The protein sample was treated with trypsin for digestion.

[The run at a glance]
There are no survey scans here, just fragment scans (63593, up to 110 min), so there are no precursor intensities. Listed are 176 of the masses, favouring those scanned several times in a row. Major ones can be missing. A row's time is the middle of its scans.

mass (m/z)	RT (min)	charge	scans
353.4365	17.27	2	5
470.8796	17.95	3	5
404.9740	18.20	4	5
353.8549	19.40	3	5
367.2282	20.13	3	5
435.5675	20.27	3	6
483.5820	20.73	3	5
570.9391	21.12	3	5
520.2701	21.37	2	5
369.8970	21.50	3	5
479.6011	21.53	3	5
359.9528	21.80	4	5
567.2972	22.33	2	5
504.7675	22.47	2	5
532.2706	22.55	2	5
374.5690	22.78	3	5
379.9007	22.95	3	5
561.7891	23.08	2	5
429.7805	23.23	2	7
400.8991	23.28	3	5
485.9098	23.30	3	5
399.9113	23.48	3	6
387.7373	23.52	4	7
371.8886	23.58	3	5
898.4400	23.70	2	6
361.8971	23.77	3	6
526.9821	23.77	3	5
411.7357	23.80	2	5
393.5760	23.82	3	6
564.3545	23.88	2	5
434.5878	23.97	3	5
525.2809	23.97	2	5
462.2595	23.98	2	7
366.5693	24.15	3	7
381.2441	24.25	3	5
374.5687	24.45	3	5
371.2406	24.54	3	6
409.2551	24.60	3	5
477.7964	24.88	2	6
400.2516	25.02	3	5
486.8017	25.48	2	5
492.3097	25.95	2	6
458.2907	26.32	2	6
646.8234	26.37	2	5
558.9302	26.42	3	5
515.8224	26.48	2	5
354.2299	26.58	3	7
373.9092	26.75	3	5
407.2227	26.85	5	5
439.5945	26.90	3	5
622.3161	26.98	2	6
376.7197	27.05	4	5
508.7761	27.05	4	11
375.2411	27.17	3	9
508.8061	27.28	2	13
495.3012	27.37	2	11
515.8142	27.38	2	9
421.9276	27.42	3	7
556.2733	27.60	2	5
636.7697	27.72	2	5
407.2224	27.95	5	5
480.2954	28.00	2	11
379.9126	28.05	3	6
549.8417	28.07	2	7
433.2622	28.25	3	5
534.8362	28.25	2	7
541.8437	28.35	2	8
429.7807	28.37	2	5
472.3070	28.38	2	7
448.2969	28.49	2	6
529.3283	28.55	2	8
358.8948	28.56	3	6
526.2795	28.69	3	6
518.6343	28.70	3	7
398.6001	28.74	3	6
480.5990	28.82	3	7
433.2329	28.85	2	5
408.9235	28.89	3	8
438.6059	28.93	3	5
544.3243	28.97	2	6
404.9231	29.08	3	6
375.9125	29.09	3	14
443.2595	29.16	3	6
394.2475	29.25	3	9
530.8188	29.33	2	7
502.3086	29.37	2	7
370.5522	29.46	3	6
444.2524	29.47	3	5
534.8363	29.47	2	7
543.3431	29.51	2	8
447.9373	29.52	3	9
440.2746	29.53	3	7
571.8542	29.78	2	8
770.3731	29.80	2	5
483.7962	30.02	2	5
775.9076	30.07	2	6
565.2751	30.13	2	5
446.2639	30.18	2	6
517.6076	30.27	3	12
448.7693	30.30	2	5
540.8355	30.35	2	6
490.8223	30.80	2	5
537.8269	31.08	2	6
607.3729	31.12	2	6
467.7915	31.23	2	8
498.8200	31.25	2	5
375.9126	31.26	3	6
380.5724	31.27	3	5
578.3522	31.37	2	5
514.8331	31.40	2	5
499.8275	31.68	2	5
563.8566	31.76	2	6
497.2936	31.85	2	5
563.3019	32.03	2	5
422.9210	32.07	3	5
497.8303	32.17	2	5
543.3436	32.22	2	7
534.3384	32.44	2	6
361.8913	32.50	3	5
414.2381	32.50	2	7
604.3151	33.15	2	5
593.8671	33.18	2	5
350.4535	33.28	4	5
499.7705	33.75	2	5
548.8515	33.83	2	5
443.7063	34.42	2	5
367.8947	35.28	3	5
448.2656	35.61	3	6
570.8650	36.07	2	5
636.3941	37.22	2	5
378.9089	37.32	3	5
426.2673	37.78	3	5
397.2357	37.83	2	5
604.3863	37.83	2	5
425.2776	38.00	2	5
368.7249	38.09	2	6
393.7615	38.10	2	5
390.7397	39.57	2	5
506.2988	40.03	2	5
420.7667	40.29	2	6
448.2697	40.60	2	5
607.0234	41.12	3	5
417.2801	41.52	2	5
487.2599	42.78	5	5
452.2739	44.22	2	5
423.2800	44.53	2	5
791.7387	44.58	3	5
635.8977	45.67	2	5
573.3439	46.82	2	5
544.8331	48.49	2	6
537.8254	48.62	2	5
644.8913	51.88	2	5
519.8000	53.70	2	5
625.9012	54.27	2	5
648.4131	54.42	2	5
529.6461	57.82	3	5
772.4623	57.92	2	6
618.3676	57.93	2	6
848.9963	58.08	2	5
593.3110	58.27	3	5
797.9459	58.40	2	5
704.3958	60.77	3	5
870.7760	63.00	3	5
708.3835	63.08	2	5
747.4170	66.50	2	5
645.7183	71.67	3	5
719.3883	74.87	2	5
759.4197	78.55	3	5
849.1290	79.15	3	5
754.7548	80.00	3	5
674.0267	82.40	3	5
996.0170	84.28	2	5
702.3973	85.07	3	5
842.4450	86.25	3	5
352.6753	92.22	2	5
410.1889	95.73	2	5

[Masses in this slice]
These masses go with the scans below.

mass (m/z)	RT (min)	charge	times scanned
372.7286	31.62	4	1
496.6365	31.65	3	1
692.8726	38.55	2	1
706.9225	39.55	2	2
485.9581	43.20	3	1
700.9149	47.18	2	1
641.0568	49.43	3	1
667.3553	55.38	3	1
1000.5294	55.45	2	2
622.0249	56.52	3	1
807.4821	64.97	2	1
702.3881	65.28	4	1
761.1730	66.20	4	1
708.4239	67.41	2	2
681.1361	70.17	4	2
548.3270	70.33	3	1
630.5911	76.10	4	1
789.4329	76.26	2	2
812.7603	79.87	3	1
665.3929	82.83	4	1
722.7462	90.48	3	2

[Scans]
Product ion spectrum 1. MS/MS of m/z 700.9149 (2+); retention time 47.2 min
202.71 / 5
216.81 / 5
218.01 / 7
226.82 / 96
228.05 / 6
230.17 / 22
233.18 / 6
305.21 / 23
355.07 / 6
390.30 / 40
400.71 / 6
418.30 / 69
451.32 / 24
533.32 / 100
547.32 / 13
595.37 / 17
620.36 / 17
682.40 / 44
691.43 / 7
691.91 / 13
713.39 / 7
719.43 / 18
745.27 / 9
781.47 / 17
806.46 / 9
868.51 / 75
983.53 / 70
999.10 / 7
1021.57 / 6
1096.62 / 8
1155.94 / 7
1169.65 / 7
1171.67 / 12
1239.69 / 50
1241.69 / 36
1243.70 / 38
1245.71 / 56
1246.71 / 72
Best candidate: [+304.2071]-IN[+0.9840]SVSGSK[+304.2071]
Reliability: 0.99
Marked peaks:
mz,ion
533.32,b2
868.51,y6
983.53,y7
418.30,b1
682.40,y4
390.30,a1
451.32,y1
305.21,whole tag
719.43,b4
781.47,y5
620.36,b3
595.37,y3
691.91,precursor-H2O++
806.46,b5
691.43,a4

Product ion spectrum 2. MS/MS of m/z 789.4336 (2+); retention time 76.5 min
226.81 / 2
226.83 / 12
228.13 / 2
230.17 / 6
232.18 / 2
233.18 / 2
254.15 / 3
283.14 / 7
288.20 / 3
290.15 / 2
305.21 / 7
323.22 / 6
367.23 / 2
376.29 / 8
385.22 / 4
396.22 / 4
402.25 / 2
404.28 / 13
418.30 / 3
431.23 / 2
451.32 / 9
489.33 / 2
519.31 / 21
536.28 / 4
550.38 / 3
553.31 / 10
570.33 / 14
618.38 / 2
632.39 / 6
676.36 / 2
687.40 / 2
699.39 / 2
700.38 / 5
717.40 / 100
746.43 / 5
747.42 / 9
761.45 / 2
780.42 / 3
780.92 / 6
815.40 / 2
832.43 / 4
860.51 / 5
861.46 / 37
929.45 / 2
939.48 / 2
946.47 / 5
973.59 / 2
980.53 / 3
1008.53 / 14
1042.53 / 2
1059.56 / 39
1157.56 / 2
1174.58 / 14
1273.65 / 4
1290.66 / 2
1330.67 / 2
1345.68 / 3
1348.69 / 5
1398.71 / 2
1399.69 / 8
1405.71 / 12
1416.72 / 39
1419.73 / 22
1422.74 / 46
Best candidate: [+304.2071]-VDLNDFPANLR
Reliability: 0.99
Marked peaks:
mz,ion
717.40,y6
1059.56,y9
861.46,b5
519.31,b2
1008.53,b6
1174.58,y10
570.33,y5
404.28,b1
553.31,y5-NH3
376.29,a1
305.21,whole tag
283.14,int PAN
780.92,precursor-NH3++
632.39,b3
700.38,y6-NH3
946.47,y8
746.43,b4
385.22,y3-NH3
832.43,y7
396.22,int PANL
288.20,y2
980.53,a6
780.42,precursor-H2O++
1290.66,b9
929.45,y8-NH3
1042.53,y9-NH3
815.40,y7-NH3
402.25,y3
1157.56,y10-NH3
228.13,int LN

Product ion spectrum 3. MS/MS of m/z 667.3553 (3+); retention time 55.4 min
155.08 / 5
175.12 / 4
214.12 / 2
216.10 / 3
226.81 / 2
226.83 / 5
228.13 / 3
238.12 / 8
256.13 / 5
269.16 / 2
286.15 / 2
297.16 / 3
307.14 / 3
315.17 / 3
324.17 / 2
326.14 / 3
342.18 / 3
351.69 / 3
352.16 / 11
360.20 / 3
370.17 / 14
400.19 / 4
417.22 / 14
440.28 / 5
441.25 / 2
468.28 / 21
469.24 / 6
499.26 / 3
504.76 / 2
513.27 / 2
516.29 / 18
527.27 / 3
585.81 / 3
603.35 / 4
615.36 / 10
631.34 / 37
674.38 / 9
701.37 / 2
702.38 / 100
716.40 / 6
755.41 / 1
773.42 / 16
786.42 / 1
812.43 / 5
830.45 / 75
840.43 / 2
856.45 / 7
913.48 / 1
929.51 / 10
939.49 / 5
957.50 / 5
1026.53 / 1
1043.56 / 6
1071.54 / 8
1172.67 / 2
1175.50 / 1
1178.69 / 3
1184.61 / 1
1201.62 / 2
Best candidate: [+304.2071]-YYAPGTNVGGTVVGGQR
Reliability: 0.99
Marked peaks:
mz,ion
702.38,b3
830.45,y9
631.34,b2
468.28,b1
516.29,y5
773.42,y8
417.22,y4
370.17,int PGTN
929.51,y10
615.36,y6
674.38,a3
238.12,int PGT-H2O
1071.54,b7
856.45,b5
1043.56,y11
716.40,y7
469.24,int PGTNV
812.43,y9-H2O
155.08,int PG
939.49,b6-H2O
440.28,a1
957.50,b6
256.13,int PGT
603.35,a2
175.12,y1
400.19,y4-NH3
297.16,int TNV-H2O
216.10,int TN
342.18,int VGGQ
499.26,y5-NH3
360.20,y3
315.17,int TNV
1201.62,y13
513.27,y11-H2O++
286.15,y2-NH3
214.12,int NV
1026.53,y11-NH3
755.41,y8-H2O
1184.61,y13-NH3

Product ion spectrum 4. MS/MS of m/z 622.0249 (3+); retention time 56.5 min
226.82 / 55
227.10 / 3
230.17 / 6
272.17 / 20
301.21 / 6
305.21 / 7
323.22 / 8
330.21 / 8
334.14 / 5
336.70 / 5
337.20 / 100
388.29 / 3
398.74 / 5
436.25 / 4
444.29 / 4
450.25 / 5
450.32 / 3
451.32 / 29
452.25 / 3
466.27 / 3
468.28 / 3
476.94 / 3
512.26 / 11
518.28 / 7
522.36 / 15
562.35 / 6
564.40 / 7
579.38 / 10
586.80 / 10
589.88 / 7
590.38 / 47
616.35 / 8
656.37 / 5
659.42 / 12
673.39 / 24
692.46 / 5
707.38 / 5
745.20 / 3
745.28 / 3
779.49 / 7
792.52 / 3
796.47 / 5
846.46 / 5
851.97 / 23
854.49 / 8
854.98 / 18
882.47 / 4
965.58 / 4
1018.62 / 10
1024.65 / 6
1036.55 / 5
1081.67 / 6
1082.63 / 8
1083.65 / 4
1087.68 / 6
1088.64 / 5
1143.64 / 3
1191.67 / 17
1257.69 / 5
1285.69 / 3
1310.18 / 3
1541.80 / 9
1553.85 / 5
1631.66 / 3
Best candidate: [+304.2071]-RPDPEWSIQK[+304.2071]
Reliability: 0.99
Marked peaks:
mz,ion
337.20,b3++
451.32,y1
673.39,b3
1191.67,y7
579.38,y2
586.80,b7++
305.21,whole tag
779.49,y4
562.35,y2-NH3
1257.69,a8
656.37,b3-NH3
707.38,b9++
450.25,b5++
692.46,y3
965.58,y5
882.47,b5-NH3
1285.69,b8

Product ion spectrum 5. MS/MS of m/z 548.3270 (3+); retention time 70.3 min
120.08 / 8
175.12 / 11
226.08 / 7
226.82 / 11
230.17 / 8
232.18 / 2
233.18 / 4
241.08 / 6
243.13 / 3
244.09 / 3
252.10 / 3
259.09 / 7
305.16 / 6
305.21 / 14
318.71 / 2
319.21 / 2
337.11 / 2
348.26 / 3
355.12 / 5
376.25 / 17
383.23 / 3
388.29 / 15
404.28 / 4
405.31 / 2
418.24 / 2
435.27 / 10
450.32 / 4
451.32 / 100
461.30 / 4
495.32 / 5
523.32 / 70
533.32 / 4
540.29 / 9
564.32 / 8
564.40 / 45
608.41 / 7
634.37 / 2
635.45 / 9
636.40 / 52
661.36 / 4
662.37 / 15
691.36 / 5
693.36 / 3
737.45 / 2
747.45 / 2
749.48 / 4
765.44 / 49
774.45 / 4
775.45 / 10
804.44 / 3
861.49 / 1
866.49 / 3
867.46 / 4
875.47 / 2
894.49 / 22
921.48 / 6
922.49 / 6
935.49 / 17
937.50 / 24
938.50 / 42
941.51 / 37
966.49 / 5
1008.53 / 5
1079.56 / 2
Best candidate: [+304.2071]-AFIEENALK[+304.2071]
Reliability: 0.99
Marked peaks:
mz,ion
451.32,y1
523.32,b2
636.40,b3
765.44,b4
564.40,y2
894.49,b5
376.25,b1
305.21,whole tag
635.45,y3
120.08,immonium F
226.08,int EN-H2O
608.41,a3
259.09,int EE
241.08,int EE-H2O
495.32,a2
1008.53,b6
749.48,y4
244.09,int EN
243.13,int IE
348.26,a1
866.49,a5
1079.56,b7
737.45,a4
861.49,y5-NH3

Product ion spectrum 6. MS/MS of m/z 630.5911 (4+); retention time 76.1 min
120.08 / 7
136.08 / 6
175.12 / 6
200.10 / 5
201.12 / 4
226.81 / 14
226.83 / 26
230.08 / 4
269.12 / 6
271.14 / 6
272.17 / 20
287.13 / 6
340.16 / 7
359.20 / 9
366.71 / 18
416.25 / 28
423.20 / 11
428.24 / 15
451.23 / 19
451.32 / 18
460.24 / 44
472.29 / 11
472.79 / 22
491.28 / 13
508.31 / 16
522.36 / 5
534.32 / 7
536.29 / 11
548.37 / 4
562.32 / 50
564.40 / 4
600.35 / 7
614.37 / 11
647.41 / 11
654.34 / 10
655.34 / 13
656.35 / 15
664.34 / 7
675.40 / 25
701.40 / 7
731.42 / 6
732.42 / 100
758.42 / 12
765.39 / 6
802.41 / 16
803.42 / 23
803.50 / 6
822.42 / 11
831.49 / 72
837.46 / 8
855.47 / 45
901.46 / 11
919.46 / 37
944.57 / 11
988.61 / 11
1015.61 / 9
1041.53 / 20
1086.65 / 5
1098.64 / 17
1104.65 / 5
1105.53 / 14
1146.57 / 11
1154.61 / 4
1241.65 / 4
Best candidate: [+304.2071]-GEAIGVIAAQSIGEPGTQLTM[+15.9949]R
Reliability: 0.99
Marked peaks:
mz,ion
732.42,b5
831.49,b6
562.32,b3
855.47,y8-CH4SO
460.24,y8++
919.46,y8
675.40,b4
1041.53,y10-CH4SO
451.23,y8-H2O++
428.24,y8-CH4SO++
1105.53,y10
491.28,b2
758.42,y7-CH4SO
423.20,y3
944.57,b7
472.29,y4-CH4SO
901.46,y8-H2O
822.42,y7
536.29,y4
359.20,y3-CH4SO
1015.61,b8
664.34,y5
701.40,y6-CH4SO
600.35,y5-CH4SO
534.32,a3
269.12,int AQS-H2O
803.50,a6
765.39,y6
287.13,int AQS
271.14,int AAQ
175.12,y1
200.10,int AQ
1086.65,b9
1241.65,y12-CH4SO
201.12,int SI
1154.61,y11-CH4SO

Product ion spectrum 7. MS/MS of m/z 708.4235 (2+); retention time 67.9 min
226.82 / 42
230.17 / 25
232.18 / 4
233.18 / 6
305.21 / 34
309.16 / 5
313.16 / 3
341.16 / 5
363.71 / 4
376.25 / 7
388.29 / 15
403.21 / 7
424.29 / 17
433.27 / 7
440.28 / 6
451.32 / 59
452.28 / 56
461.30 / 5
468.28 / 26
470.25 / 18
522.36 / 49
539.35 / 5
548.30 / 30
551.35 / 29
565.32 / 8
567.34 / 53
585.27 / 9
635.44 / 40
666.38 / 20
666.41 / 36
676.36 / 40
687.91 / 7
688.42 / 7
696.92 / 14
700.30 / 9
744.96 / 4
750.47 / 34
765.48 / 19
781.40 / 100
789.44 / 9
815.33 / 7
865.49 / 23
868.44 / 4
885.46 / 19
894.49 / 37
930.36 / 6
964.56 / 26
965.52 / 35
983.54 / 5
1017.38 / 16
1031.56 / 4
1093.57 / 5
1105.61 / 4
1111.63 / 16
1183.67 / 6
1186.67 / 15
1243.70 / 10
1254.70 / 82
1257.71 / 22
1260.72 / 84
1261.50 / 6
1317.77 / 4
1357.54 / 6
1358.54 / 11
Best candidate: [+304.2071]-FVDDIAK[+304.2071]
Reliability: 0.99
Marked peaks:
mz,ion
781.40,b4
451.32,y1
452.28,b1
522.36,y2
635.44,y3
894.49,b5
965.52,b6
305.21,whole tag
750.47,y4
551.35,b2
964.56,y6
865.49,y5
666.38,b3
424.29,a1
Probable co-eluting peptide: [+304.2071]-YVVVPGWSDDDDSAHR, charge 3, m/z 708.01; its peaks: y4 470.25, b2 567.34, y5 585.27, b3 666.41, y6 700.30, b4 765.48, y7 815.33, y8 930.36, y9 1017.38, y12 1357.54

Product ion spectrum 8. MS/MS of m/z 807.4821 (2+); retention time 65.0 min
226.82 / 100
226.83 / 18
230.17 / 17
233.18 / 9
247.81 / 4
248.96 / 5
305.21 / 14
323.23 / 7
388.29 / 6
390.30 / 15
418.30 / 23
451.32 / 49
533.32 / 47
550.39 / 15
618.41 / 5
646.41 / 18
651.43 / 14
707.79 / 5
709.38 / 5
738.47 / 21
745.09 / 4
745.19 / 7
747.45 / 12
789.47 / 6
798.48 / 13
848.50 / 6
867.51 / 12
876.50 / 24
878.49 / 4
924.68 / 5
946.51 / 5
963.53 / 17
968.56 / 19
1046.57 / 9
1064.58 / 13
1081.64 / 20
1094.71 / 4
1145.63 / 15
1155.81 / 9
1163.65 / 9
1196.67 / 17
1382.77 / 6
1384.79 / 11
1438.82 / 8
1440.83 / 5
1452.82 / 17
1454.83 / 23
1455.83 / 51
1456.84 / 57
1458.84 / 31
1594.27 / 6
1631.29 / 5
Best candidate: [+304.2071]-LDITESTVK[+304.2071]
Reliability: 0.99
Marked peaks:
mz,ion
451.32,y1
533.32,b2
876.50,b5
418.30,b1
738.47,y4
1081.64,y7
968.56,y6
646.41,b3
1196.67,y8
963.53,b6
1145.63,b8-H2O
390.30,a1
550.39,y2
651.43,y3
305.21,whole tag
1064.58,b7
798.48,precursor-H2O++
867.51,y5
747.45,b4
1163.65,b8
1046.57,b7-H2O
848.50,a5
618.41,a3

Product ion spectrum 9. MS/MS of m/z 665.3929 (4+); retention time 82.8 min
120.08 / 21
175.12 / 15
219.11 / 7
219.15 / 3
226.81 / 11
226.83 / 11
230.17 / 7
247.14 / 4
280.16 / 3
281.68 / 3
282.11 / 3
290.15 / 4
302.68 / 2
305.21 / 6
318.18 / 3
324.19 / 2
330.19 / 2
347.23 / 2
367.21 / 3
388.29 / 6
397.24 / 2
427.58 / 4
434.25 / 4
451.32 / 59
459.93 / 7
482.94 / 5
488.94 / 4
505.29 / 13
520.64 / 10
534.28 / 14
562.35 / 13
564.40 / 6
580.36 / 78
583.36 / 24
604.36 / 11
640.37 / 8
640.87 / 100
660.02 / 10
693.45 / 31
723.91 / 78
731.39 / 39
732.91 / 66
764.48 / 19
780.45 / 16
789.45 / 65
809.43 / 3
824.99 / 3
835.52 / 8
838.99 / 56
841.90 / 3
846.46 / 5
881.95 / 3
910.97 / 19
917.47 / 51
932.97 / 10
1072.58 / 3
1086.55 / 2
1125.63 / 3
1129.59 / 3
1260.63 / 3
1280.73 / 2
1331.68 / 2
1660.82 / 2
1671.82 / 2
Best candidate: [+304.2071]-EAVEK[+304.2071]DPSIVFAAIEK[+304.2071]
Reliability: 0.99
Marked peaks:
mz,ion
640.87,b6++
723.91,b8-H2O++
580.36,y2
732.91,b8++
789.45,b9++
451.32,y1
838.99,b10++
693.45,y3
583.36,b5++
120.08,immonium F
764.48,y4
780.45,b9-H2O++
505.29,b2
562.35,y2-H2O
604.36,b3
835.52,y5
219.11,int FA
305.21,whole tag
247.14,int VF
290.15,int FAA
434.25,b1
318.18,int VFA
281.68,y2-H2O++
219.15,int VF-CO
347.23,y3++
397.24,int PSIV
1280.73,b6

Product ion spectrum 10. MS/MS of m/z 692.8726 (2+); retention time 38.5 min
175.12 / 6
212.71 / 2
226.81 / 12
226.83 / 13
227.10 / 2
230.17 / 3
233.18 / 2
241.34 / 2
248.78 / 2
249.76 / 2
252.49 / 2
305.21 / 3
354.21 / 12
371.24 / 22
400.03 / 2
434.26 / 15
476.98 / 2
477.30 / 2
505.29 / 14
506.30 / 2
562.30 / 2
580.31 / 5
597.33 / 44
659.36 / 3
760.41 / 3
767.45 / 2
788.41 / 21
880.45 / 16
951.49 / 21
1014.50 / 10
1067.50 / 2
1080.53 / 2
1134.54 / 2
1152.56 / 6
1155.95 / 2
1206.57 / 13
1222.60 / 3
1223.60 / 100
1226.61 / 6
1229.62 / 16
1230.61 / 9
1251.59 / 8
Best candidate: not identified

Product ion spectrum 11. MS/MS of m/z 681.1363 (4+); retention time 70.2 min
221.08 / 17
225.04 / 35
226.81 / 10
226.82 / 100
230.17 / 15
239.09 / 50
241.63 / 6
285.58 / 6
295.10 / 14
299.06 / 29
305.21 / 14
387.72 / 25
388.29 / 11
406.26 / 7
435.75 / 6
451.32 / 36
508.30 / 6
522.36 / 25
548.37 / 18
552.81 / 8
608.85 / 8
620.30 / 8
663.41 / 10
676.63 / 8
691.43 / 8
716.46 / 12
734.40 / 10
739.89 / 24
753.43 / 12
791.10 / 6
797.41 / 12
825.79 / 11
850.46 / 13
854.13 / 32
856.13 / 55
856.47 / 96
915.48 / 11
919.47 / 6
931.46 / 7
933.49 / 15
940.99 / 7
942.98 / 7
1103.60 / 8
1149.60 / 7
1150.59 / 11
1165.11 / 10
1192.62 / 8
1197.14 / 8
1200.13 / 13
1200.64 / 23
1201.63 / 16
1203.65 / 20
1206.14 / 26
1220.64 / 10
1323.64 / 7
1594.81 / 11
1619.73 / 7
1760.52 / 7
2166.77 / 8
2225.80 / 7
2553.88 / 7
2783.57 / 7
Best candidate: [+304.2071]-TRPDLSEIFDDSSK[+304.2071]AK[+304.2071]
Reliability: 0.99
Marked peaks:
mz,ion
451.32,y1
522.36,y2
387.72,b4++
739.89,b10++
305.21,whole tag
797.41,b11++
753.43,y8++
676.63,precursor-H2O++++
1103.60,b7
608.85,b8++
406.26,b1
435.75,b5-NH3++

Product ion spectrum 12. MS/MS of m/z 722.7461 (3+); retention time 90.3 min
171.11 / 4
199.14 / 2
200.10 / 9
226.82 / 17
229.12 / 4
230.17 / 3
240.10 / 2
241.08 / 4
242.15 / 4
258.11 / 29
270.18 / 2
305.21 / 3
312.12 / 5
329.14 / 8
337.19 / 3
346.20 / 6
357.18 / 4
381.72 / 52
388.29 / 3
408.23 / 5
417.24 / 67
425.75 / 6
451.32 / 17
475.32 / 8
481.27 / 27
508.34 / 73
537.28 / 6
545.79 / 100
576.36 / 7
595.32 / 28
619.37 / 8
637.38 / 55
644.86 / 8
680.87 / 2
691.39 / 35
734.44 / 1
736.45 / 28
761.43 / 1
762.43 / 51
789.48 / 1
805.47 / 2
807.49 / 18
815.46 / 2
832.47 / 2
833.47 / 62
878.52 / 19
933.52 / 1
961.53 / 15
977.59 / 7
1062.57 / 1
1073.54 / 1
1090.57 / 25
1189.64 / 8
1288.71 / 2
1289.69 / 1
Best candidate: [+304.2071]-GLTDAAQQ[+0.9840]VVAAVEGK[+304.2071]
Reliability: 0.99
Marked peaks:
mz,ion
508.34,y2
833.47,b6
637.38,y3
762.43,b5
691.39,b4
258.11,int QQ[+0.9840]
736.45,y4
1090.57,b8
878.52,y6
807.49,y5
451.32,y1
961.53,b7
200.10,int AQ
475.32,b2
1189.64,b9
329.14,int AQQ[+0.9840]
619.37,y3-H2O
576.36,b3
977.59,y7
242.15,int VAA
171.11,int VA
229.12,int Q[+0.9840]V
357.18,int QQ[+0.9840]V
305.21,whole tag
270.18,int VVA
805.47,a6
199.14,int VV
815.46,b6-H2O
1288.71,b10
1073.54,b8-NH3
734.44,a5
1062.57,a8
933.52,a7
789.48,y5-H2O

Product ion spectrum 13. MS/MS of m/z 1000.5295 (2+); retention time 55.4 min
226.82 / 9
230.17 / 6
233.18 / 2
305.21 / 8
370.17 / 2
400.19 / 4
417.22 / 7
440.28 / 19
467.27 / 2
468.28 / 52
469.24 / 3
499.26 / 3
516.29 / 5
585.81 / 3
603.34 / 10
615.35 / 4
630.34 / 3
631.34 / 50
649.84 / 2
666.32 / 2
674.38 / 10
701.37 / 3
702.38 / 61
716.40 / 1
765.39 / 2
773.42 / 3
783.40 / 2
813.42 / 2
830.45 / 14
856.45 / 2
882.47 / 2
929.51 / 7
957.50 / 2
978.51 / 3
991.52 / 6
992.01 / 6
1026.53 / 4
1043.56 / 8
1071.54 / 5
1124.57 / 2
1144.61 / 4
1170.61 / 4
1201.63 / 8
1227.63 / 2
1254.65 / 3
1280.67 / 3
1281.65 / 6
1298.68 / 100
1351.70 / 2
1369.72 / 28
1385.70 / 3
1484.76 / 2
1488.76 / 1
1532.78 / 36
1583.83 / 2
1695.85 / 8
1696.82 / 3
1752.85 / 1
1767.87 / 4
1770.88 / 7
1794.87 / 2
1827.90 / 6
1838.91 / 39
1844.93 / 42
Same neutral mass as scan 3, at another charge and at about the same time. Shared peaks include that scan's y5, y6, y7, y8, y9, y10, y11 and y13.
Best candidate: [+304.2071]-YYAPGTNVGGTVVGGQR
Reliability: 0.99
Marked peaks:
mz,ion
1298.68,y14
702.38,b3
468.28,b1
631.34,b2
1532.78,y16
1369.72,y15
440.28,a1
830.45,y9
674.38,a3
603.34,a2
1043.56,y11
1201.63,y13
305.21,whole tag
929.51,y10
417.22,y4
991.52,precursor-H2O++
1281.65,y14-NH3
992.01,precursor-NH3++
1071.54,b7
516.29,y5
400.19,y4-NH3
1026.53,y11-NH3
1170.61,b8
1144.61,y12
615.35,y6
469.24,int PGTNV
1280.67,y14-H2O
773.42,y8
1385.70,b11
499.26,y5-NH3
649.84,y14++
957.50,b6
1351.70,y15-H2O
370.17,int PGTN
856.45,b5
1484.76,b12
813.42,y9-NH3
1583.83,b13
1227.63,b9
716.40,y7

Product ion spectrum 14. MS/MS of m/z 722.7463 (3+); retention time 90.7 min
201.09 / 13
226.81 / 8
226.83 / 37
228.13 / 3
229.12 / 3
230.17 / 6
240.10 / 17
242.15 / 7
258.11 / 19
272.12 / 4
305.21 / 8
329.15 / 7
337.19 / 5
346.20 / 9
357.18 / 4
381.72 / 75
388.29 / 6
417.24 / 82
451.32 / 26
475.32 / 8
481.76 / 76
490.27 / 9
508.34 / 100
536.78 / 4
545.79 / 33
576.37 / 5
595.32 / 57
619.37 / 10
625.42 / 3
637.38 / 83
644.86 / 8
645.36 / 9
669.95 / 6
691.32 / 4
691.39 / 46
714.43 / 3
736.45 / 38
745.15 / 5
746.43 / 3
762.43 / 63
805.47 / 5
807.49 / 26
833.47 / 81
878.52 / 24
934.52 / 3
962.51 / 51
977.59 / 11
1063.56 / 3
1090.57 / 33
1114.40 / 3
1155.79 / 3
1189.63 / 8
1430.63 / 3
Same precursor as scan 12 and at about the same time. A modification may sit on another residue here, which would move the fragments between the two sites. Recurring here: scan 12's b9, y1, y2, y3, y4, y5, y6 and y7.
Best candidate: [+304.2071]-GLTDAAQ[+0.9840]QVVAAVEGK[+304.2071]
Reliability: 0.99
Marked peaks:
mz,ion
508.34,y2
637.38,y3
833.47,b6
762.43,b5
962.51,b7
691.39,b4
736.45,y4
1090.57,b8
451.32,y1
807.49,y5
878.52,y6
258.11,int Q[+0.9840]Q
201.09,int AQ[+0.9840]
977.59,y7
619.37,y3-H2O
475.32,b2
305.21,whole tag
1189.63,b9
329.15,int AQ[+0.9840]Q
242.15,int VAA
576.37,b3
805.47,a6
357.18,int Q[+0.9840]QV
272.12,int AAQ[+0.9840]
934.52,a7
228.13,int QV
229.12,int VE

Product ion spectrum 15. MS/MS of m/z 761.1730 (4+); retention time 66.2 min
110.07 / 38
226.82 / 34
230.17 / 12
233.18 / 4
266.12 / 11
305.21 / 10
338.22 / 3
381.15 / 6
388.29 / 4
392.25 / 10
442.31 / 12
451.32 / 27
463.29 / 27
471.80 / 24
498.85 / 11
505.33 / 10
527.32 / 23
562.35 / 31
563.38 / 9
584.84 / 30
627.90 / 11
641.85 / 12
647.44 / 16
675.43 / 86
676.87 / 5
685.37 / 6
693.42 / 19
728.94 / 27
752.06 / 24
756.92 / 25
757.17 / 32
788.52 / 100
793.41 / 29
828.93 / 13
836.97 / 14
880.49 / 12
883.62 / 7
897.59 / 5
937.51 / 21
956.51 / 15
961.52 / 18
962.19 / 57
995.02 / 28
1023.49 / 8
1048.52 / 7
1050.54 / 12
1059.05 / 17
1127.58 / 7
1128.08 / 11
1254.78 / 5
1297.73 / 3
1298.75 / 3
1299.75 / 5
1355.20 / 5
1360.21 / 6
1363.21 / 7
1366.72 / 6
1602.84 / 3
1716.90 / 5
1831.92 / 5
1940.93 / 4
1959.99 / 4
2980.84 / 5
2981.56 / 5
Best candidate: [+304.2071]-SIGLIHQDNSTDAMEEIK[+304.2071]K[+304.2071]
Reliability: 0.99
Marked peaks:
mz,ion
788.52,b5
675.43,b4
110.07,immonium H
757.17,precursor-NH3++++ isotope
562.35,b3
584.84,b8++
793.41,b12++
995.02,y12++
463.29,b6++
451.32,y1
728.94,y7++
756.92,precursor-NH3++++
752.06,y14+++
527.32,b7++
937.51,y11++
693.42,y6++
1059.05,y13++
647.44,a4
836.97,y9++
828.93,b13++
442.31,y2++
880.49,y10++
641.85,b9++
1050.54,y13-NH3++
266.12,int HQ
627.90,y5++
498.85,y3++
1128.08,y14++ isotope
392.25,b1
305.21,whole tag
505.33,b2
563.38,y4++
1023.49,b16++
883.62,y2
1127.58,y14++
381.15,int HQD
685.37,b10++
676.87,b10-NH3++
1254.78,y5

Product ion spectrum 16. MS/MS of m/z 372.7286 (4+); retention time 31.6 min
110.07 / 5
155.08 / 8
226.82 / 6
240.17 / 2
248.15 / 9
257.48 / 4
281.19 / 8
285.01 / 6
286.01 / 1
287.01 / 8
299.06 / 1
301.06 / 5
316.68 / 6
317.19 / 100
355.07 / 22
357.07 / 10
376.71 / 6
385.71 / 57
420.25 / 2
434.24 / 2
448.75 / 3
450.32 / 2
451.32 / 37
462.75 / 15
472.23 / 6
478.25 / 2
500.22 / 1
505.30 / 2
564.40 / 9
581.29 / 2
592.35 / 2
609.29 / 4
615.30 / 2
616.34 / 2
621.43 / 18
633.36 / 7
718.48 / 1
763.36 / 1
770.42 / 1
Best candidate: [+304.2071]-RGDHPGIK[+304.2071]
Reliability: 0.99
Marked peaks:
mz,ion
317.19,b3++
385.71,b4++
451.32,y1
621.43,y3
462.75,b6++
564.40,y2
155.08,int PG
633.36,b3
376.71,b4-H2O++
110.07,immonium H
257.48,b4+++
434.24,b5++
505.30,y7-H2O++
616.34,b3-NH3
718.48,y4
770.42,b4

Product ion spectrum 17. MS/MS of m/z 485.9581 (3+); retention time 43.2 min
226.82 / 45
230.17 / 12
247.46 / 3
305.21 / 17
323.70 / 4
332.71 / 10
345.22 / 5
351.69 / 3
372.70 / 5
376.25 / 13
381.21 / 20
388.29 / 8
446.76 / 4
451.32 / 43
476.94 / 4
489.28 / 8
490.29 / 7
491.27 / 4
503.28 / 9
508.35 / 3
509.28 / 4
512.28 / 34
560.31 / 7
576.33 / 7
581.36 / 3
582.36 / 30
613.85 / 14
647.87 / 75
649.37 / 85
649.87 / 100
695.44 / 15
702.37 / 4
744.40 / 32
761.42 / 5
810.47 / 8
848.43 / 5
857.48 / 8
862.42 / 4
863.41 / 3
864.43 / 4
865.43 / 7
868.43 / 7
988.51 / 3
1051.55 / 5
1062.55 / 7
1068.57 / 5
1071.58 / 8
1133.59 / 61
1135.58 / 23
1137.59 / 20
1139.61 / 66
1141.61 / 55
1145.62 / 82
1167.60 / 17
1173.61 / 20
Best candidate: [+304.2071]-ANRDLMK[+304.2071]
Reliability: 0.99
Marked peaks:
mz,ion
451.32,y1
744.40,b4-NH3
582.36,y2
381.21,b4++
305.21,whole tag
695.44,y3
376.25,b1
503.28,b6++
810.47,y4
857.48,b5-NH3
490.29,b2
372.70,b4-NH3++
761.42,b4
323.70,b3++
988.51,b6-NH3

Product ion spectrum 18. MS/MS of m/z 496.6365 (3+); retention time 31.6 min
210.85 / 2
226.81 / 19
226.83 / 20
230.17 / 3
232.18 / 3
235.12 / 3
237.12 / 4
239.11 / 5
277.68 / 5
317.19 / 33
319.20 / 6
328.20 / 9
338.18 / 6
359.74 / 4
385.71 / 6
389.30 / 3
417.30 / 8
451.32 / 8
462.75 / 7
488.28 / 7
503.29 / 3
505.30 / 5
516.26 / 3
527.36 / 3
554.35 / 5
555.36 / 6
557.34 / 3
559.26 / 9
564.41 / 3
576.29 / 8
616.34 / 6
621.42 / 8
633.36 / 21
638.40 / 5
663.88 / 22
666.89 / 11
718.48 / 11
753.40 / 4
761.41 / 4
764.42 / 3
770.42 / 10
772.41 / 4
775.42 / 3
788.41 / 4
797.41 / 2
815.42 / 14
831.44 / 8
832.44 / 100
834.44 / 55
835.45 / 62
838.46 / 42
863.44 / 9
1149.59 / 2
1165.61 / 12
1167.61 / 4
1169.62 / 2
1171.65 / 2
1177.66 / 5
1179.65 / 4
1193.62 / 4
The same neutral mass as scan 16, at another charge and at about the same time. The peaks in common include that scan's b3++, b4, b4++, b6++, y1, y2, y3 and y4.
Best candidate: [+304.2071]-RGDHPGIK[+304.2071]
Reliability: 0.99
Marked peaks:
mz,ion
317.19,b3++
633.36,b3
718.48,y4
770.42,b4
621.42,y3
451.32,y1
462.75,b6++
385.71,b4++
616.34,b3-NH3
505.30,y7-H2O++
753.40,b4-NH3
359.74,y4++
564.41,y2

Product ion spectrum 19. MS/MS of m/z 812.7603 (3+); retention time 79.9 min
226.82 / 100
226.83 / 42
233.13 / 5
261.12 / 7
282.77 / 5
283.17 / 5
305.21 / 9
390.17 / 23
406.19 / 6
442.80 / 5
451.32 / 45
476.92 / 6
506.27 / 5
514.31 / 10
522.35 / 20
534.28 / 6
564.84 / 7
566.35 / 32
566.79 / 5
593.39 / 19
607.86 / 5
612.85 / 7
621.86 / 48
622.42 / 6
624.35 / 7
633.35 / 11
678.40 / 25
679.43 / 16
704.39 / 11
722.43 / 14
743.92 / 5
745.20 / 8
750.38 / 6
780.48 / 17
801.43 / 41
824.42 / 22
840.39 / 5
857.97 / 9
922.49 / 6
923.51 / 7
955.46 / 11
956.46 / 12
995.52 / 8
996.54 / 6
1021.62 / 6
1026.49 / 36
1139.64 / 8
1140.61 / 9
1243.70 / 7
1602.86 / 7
Best candidate: [+304.2071]-NGFSNMAPYELQTLDK[+304.2071]
Reliability: 0.99
Marked peaks:
mz,ion
451.32,y1
1026.49,b7
566.35,y2
390.17,int PYE
824.42,b5
780.48,y4
679.43,y3
956.46,b6 isotope
955.46,b6
305.21,whole tag
1021.62,y6
406.19,int YEL

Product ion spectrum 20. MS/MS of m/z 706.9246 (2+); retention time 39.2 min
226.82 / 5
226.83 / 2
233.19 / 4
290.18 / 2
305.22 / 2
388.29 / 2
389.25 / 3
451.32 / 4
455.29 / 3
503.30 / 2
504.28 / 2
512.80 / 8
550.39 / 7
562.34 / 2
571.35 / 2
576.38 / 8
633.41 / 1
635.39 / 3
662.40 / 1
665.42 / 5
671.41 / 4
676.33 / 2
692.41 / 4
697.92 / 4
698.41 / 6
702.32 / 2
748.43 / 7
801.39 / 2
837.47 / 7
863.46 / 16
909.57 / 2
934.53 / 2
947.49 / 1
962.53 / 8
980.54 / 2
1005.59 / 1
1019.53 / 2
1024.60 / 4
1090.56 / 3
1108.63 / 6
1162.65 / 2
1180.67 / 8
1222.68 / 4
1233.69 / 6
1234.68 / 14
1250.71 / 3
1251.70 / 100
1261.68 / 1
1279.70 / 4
Best candidate: [+42.0106]-MAAK[+304.2071]DVK[+304.2071]
Reliability: 0.25
Alternatives: other (confidence 0.75)
Marked peaks:
mz,ion
863.46,b5
962.53,b6
550.39,y2
748.43,b4
698.41,precursor-NH3++
665.42,y3
451.32,y1
697.92,precursor-H2O++
934.53,a6

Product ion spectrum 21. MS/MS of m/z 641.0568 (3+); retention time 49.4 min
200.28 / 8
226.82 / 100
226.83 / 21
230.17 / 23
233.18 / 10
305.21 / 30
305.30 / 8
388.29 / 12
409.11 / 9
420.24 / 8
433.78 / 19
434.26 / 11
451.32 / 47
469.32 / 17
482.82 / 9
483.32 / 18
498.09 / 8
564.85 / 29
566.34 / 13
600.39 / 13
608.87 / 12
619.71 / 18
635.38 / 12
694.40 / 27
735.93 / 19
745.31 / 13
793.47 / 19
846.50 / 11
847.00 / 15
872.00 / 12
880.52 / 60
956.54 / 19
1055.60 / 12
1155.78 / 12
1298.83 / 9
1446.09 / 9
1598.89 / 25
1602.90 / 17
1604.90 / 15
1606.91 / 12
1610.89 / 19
Best candidate: [+304.2071]-EK[+304.2071]VYVQDK[+304.2071]
Reliability: 0.99
Marked peaks:
mz,ion
451.32,y1
305.21,whole tag
564.85,b4++
694.40,y3
793.47,y4
956.54,y5
433.78,b2++
735.93,b7++
483.32,b3++
566.34,y2
635.38,precursor-NH3+++
1055.60,y6
434.26,b1

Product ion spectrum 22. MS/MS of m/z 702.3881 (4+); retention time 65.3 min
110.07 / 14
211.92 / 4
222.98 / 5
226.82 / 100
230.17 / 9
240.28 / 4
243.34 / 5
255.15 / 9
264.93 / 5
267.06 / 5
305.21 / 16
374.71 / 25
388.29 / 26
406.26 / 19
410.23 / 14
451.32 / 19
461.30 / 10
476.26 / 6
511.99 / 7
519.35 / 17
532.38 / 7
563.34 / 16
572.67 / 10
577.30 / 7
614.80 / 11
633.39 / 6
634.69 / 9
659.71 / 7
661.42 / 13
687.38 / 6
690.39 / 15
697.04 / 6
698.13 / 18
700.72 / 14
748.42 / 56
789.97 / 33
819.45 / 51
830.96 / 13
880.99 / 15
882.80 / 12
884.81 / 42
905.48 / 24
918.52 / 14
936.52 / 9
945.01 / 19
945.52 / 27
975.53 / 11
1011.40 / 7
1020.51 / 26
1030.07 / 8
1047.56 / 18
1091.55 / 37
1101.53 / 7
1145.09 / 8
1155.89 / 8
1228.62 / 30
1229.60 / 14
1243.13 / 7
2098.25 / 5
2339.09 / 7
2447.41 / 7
Best candidate: [+304.2071]-TLNDAVEVK[+304.2071]HADNTLTFGPR
Reliability: 0.99
Marked peaks:
mz,ion
748.42,b4
819.45,b5
1091.55,y10
789.97,b9++
1228.62,y11
945.52,y14++ isotope
1020.51,y9
905.48,y8
406.26,b1
945.01,y14++
1047.56,b7
698.13,precursor-NH3++++
519.35,b2
305.21,whole tag
690.39,y6
110.07,immonium H
918.52,b6
830.96,y12++
661.42,int EVK[+304.2071]
614.80,y11++
572.67,b10+++
634.69,b12+++
255.15,y2-NH3
1030.07,y16++
577.30,y5
633.39,b3
476.26,y4

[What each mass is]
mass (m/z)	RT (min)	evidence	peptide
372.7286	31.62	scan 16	[+304.2071]-RGDHPGIK[+304.2071]
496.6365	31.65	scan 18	[+304.2071]-RGDHPGIK[+304.2071]
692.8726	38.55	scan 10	not assigned
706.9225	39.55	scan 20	[+42.0106]-MAAK[+304.2071]DVK[+304.2071] (only a guess)
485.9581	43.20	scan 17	[+304.2071]-ANRDLMK[+304.2071]
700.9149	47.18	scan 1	[+304.2071]-IN[+0.9840]SVSGSK[+304.2071]
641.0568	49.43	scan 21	[+304.2071]-EK[+304.2071]VYVQDK[+304.2071]
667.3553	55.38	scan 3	[+304.2071]-YYAPGTNVGGTVVGGQR
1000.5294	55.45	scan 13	[+304.2071]-YYAPGTNVGGTVVGGQR
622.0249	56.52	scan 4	[+304.2071]-RPDPEWSIQK[+304.2071]
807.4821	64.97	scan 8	[+304.2071]-LDITESTVK[+304.2071]
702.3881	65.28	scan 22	[+304.2071]-TLNDAVEVK[+304.2071]HADNTLTFGPR
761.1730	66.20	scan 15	[+304.2071]-SIGLIHQDNSTDAMEEIK[+304.2071]K[+304.2071]
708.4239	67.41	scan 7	[+304.2071]-FVDDIAK[+304.2071]
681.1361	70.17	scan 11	[+304.2071]-TRPDLSEIFDDSSK[+304.2071]AK[+304.2071]
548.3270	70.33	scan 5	[+304.2071]-AFIEENALK[+304.2071]
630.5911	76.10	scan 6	[+304.2071]-GEAIGVIAAQSIGEPGTQLTM[+15.9949]R
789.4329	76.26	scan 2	[+304.2071]-VDLNDFPANLR
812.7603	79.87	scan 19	[+304.2071]-NGFSNMAPYELQTLDK[+304.2071]
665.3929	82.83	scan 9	[+304.2071]-EAVEK[+304.2071]DPSIVFAAIEK[+304.2071]
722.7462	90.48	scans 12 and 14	[+304.2071]-GLTDAAQQ[+0.9840]VVAAVEGK[+304.2071]